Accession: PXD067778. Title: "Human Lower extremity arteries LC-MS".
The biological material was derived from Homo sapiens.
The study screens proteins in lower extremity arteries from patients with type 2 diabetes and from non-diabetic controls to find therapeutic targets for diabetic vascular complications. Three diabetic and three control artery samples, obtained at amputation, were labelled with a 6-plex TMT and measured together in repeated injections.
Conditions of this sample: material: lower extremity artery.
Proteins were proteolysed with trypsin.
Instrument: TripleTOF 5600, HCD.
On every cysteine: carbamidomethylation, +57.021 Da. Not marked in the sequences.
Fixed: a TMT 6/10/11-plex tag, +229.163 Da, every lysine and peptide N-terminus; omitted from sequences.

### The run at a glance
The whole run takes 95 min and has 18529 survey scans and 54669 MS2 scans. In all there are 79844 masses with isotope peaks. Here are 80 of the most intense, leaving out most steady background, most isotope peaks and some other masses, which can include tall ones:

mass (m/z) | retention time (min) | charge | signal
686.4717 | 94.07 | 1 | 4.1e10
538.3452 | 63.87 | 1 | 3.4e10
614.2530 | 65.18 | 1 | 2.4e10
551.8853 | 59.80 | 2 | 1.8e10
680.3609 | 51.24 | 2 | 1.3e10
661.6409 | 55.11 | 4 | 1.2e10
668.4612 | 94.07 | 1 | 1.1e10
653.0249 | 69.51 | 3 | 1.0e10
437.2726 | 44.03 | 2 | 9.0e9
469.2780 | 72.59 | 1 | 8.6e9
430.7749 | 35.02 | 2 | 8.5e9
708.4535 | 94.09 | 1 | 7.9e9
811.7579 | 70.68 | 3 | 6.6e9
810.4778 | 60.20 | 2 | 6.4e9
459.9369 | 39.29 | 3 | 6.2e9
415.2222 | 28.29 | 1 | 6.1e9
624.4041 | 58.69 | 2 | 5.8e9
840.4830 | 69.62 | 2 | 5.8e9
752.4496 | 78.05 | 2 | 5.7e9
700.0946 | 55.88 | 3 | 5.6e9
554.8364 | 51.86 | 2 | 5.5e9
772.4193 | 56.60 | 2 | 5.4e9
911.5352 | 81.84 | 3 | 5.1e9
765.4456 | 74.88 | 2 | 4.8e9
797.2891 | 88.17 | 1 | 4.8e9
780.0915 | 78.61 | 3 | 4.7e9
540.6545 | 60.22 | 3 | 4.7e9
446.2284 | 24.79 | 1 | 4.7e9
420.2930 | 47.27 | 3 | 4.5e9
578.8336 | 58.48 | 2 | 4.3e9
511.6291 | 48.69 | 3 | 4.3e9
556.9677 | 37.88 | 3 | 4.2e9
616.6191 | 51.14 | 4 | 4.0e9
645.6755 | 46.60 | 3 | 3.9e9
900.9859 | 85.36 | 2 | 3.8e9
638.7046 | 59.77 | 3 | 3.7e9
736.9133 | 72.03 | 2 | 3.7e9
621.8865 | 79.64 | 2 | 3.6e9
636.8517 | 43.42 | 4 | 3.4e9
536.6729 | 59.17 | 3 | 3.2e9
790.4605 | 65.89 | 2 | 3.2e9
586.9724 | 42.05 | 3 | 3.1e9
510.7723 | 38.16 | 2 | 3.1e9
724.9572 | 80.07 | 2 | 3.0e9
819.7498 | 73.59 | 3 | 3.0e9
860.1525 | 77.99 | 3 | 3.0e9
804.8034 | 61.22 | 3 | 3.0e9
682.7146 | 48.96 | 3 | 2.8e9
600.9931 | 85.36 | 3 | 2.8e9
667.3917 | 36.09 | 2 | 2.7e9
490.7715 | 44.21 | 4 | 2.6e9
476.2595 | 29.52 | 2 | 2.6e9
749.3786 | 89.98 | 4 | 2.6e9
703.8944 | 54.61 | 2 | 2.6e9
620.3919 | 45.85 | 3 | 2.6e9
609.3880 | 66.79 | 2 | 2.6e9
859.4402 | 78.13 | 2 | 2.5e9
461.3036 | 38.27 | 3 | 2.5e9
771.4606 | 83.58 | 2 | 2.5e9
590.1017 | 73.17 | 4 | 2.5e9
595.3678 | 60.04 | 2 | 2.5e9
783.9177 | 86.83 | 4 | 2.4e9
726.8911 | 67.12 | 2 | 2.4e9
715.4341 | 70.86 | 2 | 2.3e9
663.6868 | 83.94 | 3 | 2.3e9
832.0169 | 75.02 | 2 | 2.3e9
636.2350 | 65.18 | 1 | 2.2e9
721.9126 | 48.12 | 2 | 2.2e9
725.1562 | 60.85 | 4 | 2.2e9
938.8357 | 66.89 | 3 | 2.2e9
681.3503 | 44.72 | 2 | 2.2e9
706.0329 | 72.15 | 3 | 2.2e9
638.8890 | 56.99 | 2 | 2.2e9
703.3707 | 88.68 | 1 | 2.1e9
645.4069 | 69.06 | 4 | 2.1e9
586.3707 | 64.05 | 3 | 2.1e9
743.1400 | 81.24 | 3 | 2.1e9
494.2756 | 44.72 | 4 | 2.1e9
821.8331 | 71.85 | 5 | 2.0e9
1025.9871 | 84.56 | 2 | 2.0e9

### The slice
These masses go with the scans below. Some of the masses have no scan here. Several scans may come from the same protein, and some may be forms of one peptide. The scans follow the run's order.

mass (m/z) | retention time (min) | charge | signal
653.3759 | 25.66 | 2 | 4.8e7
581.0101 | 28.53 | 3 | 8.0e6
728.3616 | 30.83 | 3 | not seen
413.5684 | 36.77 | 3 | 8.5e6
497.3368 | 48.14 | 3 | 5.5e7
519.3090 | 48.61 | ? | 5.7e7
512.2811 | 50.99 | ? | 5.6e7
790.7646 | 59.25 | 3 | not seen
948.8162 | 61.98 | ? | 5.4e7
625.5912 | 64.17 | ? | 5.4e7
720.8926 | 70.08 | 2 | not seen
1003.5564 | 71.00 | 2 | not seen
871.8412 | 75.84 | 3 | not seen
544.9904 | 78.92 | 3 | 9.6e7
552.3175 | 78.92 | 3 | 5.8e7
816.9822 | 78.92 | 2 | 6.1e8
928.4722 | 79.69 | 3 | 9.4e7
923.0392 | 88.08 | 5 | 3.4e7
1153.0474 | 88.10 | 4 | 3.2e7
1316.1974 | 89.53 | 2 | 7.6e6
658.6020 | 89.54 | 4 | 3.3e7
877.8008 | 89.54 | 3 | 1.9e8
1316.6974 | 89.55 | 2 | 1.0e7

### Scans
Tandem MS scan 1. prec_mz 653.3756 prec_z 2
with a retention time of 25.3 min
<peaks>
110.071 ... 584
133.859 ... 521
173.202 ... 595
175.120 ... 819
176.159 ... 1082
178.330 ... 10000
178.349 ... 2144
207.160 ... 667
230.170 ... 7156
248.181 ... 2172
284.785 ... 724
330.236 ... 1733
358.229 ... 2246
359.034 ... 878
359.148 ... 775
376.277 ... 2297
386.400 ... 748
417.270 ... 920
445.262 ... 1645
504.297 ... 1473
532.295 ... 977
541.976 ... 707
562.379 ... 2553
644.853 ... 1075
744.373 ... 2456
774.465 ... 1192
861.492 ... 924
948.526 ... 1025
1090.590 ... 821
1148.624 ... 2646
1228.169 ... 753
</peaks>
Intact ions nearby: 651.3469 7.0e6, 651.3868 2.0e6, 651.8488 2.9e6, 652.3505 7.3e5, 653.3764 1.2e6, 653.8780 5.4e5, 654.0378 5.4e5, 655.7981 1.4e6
Plausible peptides:
1. QSSPDSVK [99%]
Source protein: Collagen alpha-3(VI) chain (COL6A3, P12111)
Matched peaks:
230.170 cleaved tag
330.236 a1
358.229 b1
376.277 y1
417.270 a2
445.262 b2
504.297 a3
532.295 b3
562.379 y3
744.373 b5
774.465 y5
861.492 y6
948.526 y7

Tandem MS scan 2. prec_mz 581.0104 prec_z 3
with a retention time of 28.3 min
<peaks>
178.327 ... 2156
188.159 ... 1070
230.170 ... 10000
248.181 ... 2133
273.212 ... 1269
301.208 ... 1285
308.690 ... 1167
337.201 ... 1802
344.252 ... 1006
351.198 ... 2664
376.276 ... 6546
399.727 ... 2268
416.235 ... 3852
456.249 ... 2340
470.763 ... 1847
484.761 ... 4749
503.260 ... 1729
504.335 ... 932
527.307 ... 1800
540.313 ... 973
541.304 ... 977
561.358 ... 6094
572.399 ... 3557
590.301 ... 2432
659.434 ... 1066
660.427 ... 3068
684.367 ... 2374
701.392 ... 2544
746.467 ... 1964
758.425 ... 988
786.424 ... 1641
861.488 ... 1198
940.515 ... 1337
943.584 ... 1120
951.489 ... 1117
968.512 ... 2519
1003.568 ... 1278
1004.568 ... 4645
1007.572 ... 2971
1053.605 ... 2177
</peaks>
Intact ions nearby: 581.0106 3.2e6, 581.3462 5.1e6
Plausible peptides:
1. RGNSGPP[Oxidation]GIVGQK [90%]
Source protein: Collagen alpha-3(VI) chain (COL6A3, P12111)
Matched peaks:
230.170 cleaved tag
351.198 b5^2
376.276 y1
399.727 b6^2
456.249 b7^2
484.761 b8^2
504.335 y2
540.313 b3-17
541.304 b9^2
561.358 y3
660.427 y4
684.367 b5-17
701.392 b5
940.515 a8
943.584 y7
951.489 b8-17
968.512 b8

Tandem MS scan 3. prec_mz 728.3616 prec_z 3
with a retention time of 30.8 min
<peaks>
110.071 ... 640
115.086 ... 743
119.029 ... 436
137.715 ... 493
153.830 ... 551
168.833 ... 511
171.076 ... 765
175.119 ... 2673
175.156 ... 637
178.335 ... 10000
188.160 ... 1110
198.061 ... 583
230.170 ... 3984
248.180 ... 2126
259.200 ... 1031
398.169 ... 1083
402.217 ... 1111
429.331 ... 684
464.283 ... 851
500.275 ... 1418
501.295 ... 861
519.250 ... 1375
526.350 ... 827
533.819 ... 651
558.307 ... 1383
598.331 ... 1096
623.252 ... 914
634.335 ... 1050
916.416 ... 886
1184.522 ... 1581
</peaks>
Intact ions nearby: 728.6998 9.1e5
Plausible peptides:
1. GDVGIRGDPGNPGQDSQER [90%]
Source protein: Collagen alpha-3(VI) chain (COL6A3, P12111)
Matched peaks:
175.119 y1
230.170 cleaved tag
259.200 a1
398.169 internal PGQD
402.217 b2
500.275 b8^2
519.250 y4
558.307 b4
634.335 b11^2
916.416 y8
1184.522 y11

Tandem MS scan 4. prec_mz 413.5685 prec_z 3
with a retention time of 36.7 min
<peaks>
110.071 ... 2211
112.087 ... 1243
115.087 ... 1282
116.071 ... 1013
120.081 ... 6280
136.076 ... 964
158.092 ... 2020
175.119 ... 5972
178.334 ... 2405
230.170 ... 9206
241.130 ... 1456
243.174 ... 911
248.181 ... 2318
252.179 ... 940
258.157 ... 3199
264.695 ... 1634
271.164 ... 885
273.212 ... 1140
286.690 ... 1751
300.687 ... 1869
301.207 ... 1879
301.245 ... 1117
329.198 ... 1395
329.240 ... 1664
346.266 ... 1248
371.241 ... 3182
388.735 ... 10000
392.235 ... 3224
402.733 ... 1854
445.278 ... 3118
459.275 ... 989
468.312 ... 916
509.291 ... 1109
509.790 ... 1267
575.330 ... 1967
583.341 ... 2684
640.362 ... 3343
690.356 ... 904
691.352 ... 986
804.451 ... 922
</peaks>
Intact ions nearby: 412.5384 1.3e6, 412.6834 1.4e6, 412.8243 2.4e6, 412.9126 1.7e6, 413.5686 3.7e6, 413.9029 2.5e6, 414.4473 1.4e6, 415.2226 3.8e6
Plausible peptides:
1. VRN[Deamidated]GFLM[Oxidation]R [99%]
Source protein: Collagen alpha-3(VI) chain (COL6A3, P12111)
Matched peaks:
112.087 imm(R-17)
120.081 imm(F)
158.092 y1-17
175.119 y1
230.170 cleaved tag
243.174 b2^2
258.157 y2-64
300.687 b3^2
301.245 a1
329.198 b4^2
329.240 b1
371.241 y3-64
392.235 precursor-64^3
402.733 b5^2
459.275 b6^2
468.312 b2-17
575.330 y5-64
583.341 b3-17
640.362 b4-17
690.356 y6-64
804.451 b5

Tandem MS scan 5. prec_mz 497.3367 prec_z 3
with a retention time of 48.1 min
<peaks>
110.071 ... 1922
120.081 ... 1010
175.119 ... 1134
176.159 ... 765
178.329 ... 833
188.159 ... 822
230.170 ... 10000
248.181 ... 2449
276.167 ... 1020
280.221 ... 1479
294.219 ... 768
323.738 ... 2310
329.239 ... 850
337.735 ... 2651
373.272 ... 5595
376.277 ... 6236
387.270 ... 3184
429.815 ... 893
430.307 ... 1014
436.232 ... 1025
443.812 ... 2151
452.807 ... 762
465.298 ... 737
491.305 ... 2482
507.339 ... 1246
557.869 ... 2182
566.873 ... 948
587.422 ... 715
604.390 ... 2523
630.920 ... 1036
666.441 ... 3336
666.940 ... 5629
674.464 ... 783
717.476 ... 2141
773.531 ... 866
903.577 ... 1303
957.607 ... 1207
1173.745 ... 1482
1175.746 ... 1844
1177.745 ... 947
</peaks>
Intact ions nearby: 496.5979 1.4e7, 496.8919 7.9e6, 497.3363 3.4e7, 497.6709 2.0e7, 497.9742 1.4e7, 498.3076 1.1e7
Plausible peptides:
1. KSVLLDK [99%]
Source protein: Collagen alpha-3(VI) chain (COL6A3, P12111)
Matched peaks:
230.170 cleaved tag
294.219 b1^2
337.735 b2^2
376.277 y1
387.270 b3^2
443.812 b4^2
491.305 y2
557.869 b6^2
604.390 y3
674.464 b2
717.476 y4
773.531 b3
903.577 y6

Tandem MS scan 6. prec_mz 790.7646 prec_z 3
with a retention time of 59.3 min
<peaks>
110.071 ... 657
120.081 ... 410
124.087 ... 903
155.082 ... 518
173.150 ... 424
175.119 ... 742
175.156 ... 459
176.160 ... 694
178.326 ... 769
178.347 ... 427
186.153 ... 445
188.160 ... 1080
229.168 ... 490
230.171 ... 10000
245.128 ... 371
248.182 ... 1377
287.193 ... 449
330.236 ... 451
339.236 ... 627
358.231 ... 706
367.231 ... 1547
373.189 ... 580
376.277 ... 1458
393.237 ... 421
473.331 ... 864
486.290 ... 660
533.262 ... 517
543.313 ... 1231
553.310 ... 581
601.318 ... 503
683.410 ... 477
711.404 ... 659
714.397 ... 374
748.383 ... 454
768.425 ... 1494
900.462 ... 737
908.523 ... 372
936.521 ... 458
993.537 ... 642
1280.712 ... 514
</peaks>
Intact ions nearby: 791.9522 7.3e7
Plausible peptides:
1. GAQGPAGPAGPPGLIGEQGISGPR [99%]
Source protein: Collagen alpha-3(VI) chain (COL6A3, P12111)
Matched peaks:
175.119 y1
230.171 cleaved tag
287.193 b1
330.236 a2
358.231 b2
486.290 b3
543.313 b4
683.410 a6
711.404 b6
714.397 y7
768.425 b7
900.462 y9
908.523 a9
936.521 b9
993.537 b10
1280.712 y13

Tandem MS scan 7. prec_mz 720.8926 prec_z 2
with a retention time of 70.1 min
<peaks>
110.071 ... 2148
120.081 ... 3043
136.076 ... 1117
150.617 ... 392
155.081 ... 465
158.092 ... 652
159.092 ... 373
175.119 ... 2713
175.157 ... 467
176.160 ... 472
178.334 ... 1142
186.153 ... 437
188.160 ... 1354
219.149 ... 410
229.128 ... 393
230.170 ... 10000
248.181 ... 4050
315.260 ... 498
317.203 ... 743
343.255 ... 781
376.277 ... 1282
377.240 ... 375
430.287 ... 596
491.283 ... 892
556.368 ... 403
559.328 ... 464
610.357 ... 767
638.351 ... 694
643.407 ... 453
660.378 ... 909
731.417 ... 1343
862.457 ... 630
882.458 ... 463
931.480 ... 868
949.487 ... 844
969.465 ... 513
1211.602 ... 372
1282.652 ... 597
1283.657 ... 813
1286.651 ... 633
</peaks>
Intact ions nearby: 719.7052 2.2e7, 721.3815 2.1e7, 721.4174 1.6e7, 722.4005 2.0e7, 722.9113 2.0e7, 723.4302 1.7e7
Plausible peptides:
1. SLETAMSFVAR [99%]
Source protein: Collagen alpha-3(VI) chain (COL6A3, P12111)
Matched peaks:
120.081 imm(F)
158.092 y1-17
175.119 y1
229.128 y2-17
230.170 cleaved tag
317.203 b1
430.287 b2
559.328 b3
660.378 b4
731.417 b5
862.457 b6
882.458 y8
931.480 b7-18
949.487 b7

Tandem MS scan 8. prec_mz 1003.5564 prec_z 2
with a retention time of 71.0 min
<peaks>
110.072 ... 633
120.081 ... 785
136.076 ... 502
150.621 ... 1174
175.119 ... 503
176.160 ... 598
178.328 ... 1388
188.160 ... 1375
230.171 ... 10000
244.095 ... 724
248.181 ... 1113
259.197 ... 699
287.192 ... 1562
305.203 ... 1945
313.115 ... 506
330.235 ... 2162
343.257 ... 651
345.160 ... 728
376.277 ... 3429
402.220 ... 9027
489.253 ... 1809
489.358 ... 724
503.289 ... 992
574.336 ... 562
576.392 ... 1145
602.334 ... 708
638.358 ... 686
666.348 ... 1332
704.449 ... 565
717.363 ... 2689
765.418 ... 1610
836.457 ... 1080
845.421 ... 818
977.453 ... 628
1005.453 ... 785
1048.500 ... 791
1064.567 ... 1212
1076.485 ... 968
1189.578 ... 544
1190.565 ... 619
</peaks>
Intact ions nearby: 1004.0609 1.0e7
Plausible peptides:
1. GDSIDQCALIQSIK [99%]
Source protein: Collagen alpha-3(VI) chain (COL6A3, P12111)
Matched peaks:
230.171 cleaved tag
244.095 internal DQ
259.197 a1
287.192 b1
345.160 internal CAL
376.277 y1
402.220 b2
489.253 b3
489.358 y2
576.392 y3
602.334 b4
704.449 y4
717.363 b5
845.421 b6
977.453 a7
1005.453 b7
1048.500 a8
1076.485 b8
1189.578 b9

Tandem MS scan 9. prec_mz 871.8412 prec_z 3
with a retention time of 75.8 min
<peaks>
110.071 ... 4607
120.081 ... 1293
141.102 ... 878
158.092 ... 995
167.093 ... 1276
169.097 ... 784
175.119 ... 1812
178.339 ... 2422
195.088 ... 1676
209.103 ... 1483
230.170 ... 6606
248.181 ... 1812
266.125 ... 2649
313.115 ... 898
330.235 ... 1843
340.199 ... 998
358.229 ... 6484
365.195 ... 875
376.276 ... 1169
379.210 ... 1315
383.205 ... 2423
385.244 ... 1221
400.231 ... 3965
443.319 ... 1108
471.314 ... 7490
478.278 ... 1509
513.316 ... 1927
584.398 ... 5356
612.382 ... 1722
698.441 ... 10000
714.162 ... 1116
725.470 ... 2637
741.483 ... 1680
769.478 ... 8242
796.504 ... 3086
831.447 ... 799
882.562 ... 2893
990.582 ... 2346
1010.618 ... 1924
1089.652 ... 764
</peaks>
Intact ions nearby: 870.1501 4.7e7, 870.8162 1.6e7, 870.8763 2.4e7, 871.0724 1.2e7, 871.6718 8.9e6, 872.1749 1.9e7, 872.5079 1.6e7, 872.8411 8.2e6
Plausible peptides:
1. QLINALQIN[Deamidated]NTAVGHALVLPAGR [50%]
2. QLINALQINN[Deamidated]TAVGHALVLPAGR [35%]
3. none of these [15%]
Source protein: Collagen alpha-3(VI) chain (COL6A3, P12111)
Matched peaks (top candidate):
110.071 imm(H)
141.102 internal PA-28
158.092 y1-17
167.093 internal GH-28
169.097 internal PA
175.119 y1
195.088 internal GH
209.103 internal HA
230.170 cleaved tag
266.125 internal GHA
330.235 a1
358.229 b1
365.195 internal AVGH
379.210 internal GHAL
383.205 y4-17
400.231 y4
443.319 a2
471.314 b2
513.316 y5
584.398 b3
612.382 y6
698.441 b4
725.470 y7
741.483 a5
769.478 b5
796.504 y8
882.562 b6
990.582 y10
1010.618 b7
1089.652 y11

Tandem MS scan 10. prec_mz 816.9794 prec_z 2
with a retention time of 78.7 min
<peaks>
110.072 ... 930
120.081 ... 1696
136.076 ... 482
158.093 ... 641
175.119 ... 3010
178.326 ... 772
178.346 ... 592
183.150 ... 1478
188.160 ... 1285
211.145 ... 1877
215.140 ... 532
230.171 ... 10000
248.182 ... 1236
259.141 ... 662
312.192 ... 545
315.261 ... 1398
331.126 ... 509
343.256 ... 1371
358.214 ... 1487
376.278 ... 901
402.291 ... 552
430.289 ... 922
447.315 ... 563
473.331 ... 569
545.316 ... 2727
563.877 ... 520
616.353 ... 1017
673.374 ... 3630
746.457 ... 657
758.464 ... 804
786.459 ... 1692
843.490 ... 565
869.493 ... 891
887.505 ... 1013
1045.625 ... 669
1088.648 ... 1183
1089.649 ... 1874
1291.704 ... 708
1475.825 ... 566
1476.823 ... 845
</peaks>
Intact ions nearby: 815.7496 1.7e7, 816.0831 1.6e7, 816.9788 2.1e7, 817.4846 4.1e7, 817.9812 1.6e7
Plausible peptides:
1. LSDAGITPLFLTR [99%]
Source protein: Collagen alpha-3(VI) chain (COL6A3, P12111)
Matched peaks:
120.081 imm(F)
158.093 y1-17
175.119 y1
183.150 internal PL-28
211.145 internal PL
215.140 internal IT
230.171 cleaved tag
259.141 y2-17
312.192 internal ITP
315.261 a1
331.126 internal SDAG
343.256 b1
358.214 internal PLF
402.291 a2
430.289 b2
545.316 b3
616.353 b4
673.374 b5
746.457 y6
758.464 a6
786.459 b6
869.493 b7-18
887.505 b7
1088.648 y10

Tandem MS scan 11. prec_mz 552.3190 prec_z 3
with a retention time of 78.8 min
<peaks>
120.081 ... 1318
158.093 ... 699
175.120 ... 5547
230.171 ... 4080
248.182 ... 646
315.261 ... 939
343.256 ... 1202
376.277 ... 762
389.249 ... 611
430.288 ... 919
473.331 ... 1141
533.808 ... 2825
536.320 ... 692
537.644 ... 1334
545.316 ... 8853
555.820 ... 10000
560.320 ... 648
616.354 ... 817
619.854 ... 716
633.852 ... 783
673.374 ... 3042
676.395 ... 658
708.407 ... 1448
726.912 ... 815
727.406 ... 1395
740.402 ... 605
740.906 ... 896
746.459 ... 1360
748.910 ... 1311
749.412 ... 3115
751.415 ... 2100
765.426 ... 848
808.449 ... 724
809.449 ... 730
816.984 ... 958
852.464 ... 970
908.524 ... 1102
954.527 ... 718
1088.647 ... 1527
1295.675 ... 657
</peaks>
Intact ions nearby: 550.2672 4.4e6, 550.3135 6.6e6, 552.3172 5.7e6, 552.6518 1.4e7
Plausible peptides: none found

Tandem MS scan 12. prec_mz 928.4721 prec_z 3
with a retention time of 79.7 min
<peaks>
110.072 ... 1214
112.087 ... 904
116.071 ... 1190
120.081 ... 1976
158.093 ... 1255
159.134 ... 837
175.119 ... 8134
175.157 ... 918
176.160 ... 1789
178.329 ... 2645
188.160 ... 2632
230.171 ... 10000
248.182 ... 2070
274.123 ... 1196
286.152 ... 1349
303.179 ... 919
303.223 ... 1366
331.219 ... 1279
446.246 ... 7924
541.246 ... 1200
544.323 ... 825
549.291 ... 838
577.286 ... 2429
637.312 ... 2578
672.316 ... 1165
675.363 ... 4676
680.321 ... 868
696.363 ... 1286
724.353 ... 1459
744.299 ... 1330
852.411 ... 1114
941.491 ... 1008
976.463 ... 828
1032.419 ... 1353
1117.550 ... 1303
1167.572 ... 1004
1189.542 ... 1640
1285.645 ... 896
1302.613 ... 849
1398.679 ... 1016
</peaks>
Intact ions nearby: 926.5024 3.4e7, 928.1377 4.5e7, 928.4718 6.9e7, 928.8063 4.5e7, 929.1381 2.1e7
Plausible peptides: unknown

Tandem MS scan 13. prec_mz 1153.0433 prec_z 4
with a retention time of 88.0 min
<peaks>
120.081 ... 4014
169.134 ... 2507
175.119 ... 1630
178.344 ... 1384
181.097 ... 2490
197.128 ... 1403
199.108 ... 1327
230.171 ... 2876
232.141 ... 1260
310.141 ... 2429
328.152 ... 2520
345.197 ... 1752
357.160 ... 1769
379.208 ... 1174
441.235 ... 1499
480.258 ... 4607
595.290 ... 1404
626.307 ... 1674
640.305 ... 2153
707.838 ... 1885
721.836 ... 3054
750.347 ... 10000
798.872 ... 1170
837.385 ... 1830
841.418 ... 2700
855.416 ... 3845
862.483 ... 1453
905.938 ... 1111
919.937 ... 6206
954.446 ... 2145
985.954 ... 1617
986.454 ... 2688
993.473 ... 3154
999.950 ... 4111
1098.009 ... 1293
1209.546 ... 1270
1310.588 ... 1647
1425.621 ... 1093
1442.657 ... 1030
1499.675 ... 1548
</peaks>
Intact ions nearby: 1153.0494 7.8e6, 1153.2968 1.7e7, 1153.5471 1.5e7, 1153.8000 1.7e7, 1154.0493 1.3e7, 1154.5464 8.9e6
Plausible peptides:
1. DKCPCCYGPLECPVFPTELAFALDTSEGVNQDTFGR [99%]
Source protein: Collagen alpha-3(VI) chain (COL6A3, P12111)
Matched peaks:
120.081 imm(F)
169.134 internal PV-28
175.119 y1
181.097 internal PT-18
197.128 internal PV
199.108 internal PT
230.171 cleaved tag
232.141 y2
310.141 internal PTE-18
328.152 internal PTE
345.197 b1
357.160 internal CPV
379.208 y3
441.235 internal PTEL
480.258 y4
595.290 y5
640.305 b6^2
721.836 b7^2
750.347 b8^2
798.872 b9^2
837.385 y7
855.416 b10^2
862.483 b3
919.937 b11^2
993.473 y9
999.950 b12^2
1098.009 b14^2
1209.546 y11
1310.588 y12
1425.621 y13
1442.657 b7
1499.675 b8

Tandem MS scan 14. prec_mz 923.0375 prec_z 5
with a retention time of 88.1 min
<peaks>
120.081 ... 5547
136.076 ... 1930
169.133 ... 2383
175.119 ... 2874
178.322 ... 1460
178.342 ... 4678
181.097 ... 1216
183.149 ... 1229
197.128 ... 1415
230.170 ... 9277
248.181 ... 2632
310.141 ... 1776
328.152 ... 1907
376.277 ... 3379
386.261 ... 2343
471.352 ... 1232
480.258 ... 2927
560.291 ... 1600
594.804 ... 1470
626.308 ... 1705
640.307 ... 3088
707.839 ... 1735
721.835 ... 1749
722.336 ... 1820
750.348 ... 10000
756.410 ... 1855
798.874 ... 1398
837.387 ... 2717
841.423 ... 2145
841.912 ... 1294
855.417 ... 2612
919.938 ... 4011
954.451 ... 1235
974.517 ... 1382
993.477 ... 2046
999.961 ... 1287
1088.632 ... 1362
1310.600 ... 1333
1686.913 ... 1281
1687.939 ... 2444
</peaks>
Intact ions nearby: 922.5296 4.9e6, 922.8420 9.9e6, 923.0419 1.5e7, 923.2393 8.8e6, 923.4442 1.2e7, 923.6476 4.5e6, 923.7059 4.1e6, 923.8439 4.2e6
Plausible peptides:
1. DKCPCCYGPLECPVFPTELAFALDTSEGVNQDTFGR via the M+2 peak [90%]
Source protein: Collagen alpha-3(VI) chain (COL6A3, P12111)
Matched peaks:
120.081 imm(F)
136.076 imm(Y)
169.133 internal PV-28
175.119 y1
197.128 internal PV
230.170 cleaved tag
310.141 internal PTE-18
328.152 internal PTE
480.258 y4
560.291 b5^2
640.307 b6^2
721.835 b7^2
722.336 b7^2 13C
750.348 b8^2
798.874 b9^2
837.387 y7
855.417 b10^2
919.938 b11^2
993.477 y9
999.961 b12^2
1310.600 y12

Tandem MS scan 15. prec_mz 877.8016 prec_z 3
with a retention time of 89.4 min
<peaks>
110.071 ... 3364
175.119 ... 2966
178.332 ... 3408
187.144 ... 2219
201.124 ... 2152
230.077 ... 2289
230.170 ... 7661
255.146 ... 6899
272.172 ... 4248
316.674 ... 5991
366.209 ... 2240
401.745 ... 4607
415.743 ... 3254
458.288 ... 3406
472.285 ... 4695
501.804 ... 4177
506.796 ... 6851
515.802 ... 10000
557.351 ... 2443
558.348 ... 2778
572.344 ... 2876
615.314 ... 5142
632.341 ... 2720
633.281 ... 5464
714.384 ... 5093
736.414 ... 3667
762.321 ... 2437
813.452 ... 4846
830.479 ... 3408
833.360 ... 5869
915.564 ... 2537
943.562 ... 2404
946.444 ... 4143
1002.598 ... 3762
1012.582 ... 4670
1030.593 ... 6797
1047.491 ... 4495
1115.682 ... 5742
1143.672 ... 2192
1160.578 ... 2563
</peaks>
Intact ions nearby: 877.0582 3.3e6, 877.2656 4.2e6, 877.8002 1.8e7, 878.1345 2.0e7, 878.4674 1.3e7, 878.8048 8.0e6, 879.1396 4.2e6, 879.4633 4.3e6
Plausible peptides:
1. MRDVVLSIVNDLTIAESNCPR [99%]
Source protein: Collagen alpha-3(VI) chain (COL6A3, P12111)
Matched peaks:
175.119 y1
201.124 internal LS
230.077 internal ND
230.170 cleaved tag
255.146 y2-17
272.172 y2
316.674 b3^2
366.209 b4^2
415.743 b5^2
472.285 b6^2
506.796 b7-18^2
515.802 b7^2
572.344 b8^2
615.314 b3-17
632.341 b3
633.281 y5
714.384 b4-17
736.414 b11^2
762.321 y6
813.452 b5-17
830.479 b5
833.360 y7
915.564 a6
943.562 b6
946.444 y8
1002.598 a7
1012.582 b7-18
1030.593 b7
1047.491 y9
1115.682 a8
1143.672 b8
1160.578 y10

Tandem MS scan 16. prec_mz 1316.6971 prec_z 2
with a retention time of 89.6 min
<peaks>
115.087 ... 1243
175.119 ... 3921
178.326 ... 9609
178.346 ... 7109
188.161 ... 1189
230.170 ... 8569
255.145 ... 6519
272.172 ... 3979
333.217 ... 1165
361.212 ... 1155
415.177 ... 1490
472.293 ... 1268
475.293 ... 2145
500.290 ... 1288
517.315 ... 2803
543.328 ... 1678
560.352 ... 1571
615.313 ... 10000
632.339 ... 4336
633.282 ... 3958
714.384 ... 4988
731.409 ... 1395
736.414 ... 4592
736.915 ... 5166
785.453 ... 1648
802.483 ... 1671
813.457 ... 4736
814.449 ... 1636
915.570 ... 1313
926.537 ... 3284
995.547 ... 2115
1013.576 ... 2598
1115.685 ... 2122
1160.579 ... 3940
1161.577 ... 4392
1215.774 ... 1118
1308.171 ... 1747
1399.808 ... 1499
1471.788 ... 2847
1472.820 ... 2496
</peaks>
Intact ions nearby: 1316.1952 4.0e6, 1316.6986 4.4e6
Plausible peptides:
1. MRDVVLSIVNDLTIAESNCPR via the M+1 peak [90%]
Source protein: Collagen alpha-3(VI) chain (COL6A3, P12111)
Matched peaks:
175.119 y1
230.170 cleaved tag
255.145 y2-17
272.172 y2
333.217 a1
361.212 b1
415.177 y3-17
500.290 b2-17
517.315 b2
615.313 b3-17
632.339 b3
633.282 y5
714.384 b4-17
731.409 b4
736.414 b11^2
736.915 b11^2 13C
813.457 b5-17
926.537 b6-17
1013.576 b7-17
1160.579 y10
1161.577 y10 13C

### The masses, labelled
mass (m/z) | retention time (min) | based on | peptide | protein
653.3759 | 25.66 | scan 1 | QSSPDSVK | COL6A3
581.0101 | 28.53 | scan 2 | RGNSGPP[Oxidation]GIVGQK | COL6A3
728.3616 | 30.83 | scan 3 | GDVGIRGDPGNPGQDSQER | COL6A3
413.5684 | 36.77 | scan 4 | VRN[Deamidated]GFLM[Oxidation]R | COL6A3
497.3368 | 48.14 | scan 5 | KSVLLDK | COL6A3
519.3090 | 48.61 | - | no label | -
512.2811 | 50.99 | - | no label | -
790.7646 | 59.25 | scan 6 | GAQGPAGPAGPPGLIGEQGISGPR | COL6A3
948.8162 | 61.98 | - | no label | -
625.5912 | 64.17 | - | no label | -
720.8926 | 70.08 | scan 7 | SLETAMSFVAR | COL6A3
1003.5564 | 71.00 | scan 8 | GDSIDQCALIQSIK | COL6A3
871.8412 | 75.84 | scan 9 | QLINALQIN[Deamidated]NTAVGHALVLPAGR (uncertain) | COL6A3
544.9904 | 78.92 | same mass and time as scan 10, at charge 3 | LSDAGITPLFLTR | COL6A3
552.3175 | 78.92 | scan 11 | no label | -
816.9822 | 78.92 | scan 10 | LSDAGITPLFLTR | COL6A3
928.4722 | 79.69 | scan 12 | no label | -
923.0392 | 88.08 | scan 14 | DKCPCCYGPLECPVFPTELAFALDTSEGVNQDTFGR via the M+2 peak | COL6A3
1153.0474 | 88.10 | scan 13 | DKCPCCYGPLECPVFPTELAFALDTSEGVNQDTFGR | COL6A3
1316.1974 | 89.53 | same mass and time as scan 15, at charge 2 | MRDVVLSIVNDLTIAESNCPR | COL6A3
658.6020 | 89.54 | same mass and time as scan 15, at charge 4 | MRDVVLSIVNDLTIAESNCPR | COL6A3
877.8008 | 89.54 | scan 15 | MRDVVLSIVNDLTIAESNCPR | COL6A3
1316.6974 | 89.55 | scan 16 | MRDVVLSIVNDLTIAESNCPR via the M+1 peak | COL6A3

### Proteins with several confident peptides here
- Scans 1, 2, 3, 4, 5, 6, 7, 8, 9, 10, 13, 14, 15 and 16: 12 peptides of Collagen alpha-3(VI) chain (COL6A3, P12111). These scans cover residues 1939-1946, 2149-2167, 2228-2251, 2343-2355, 2371-2441, 2466-2472, 2486-2496, 2502-2509, 2533-2545 and 2550-2572 of its 3177 residues.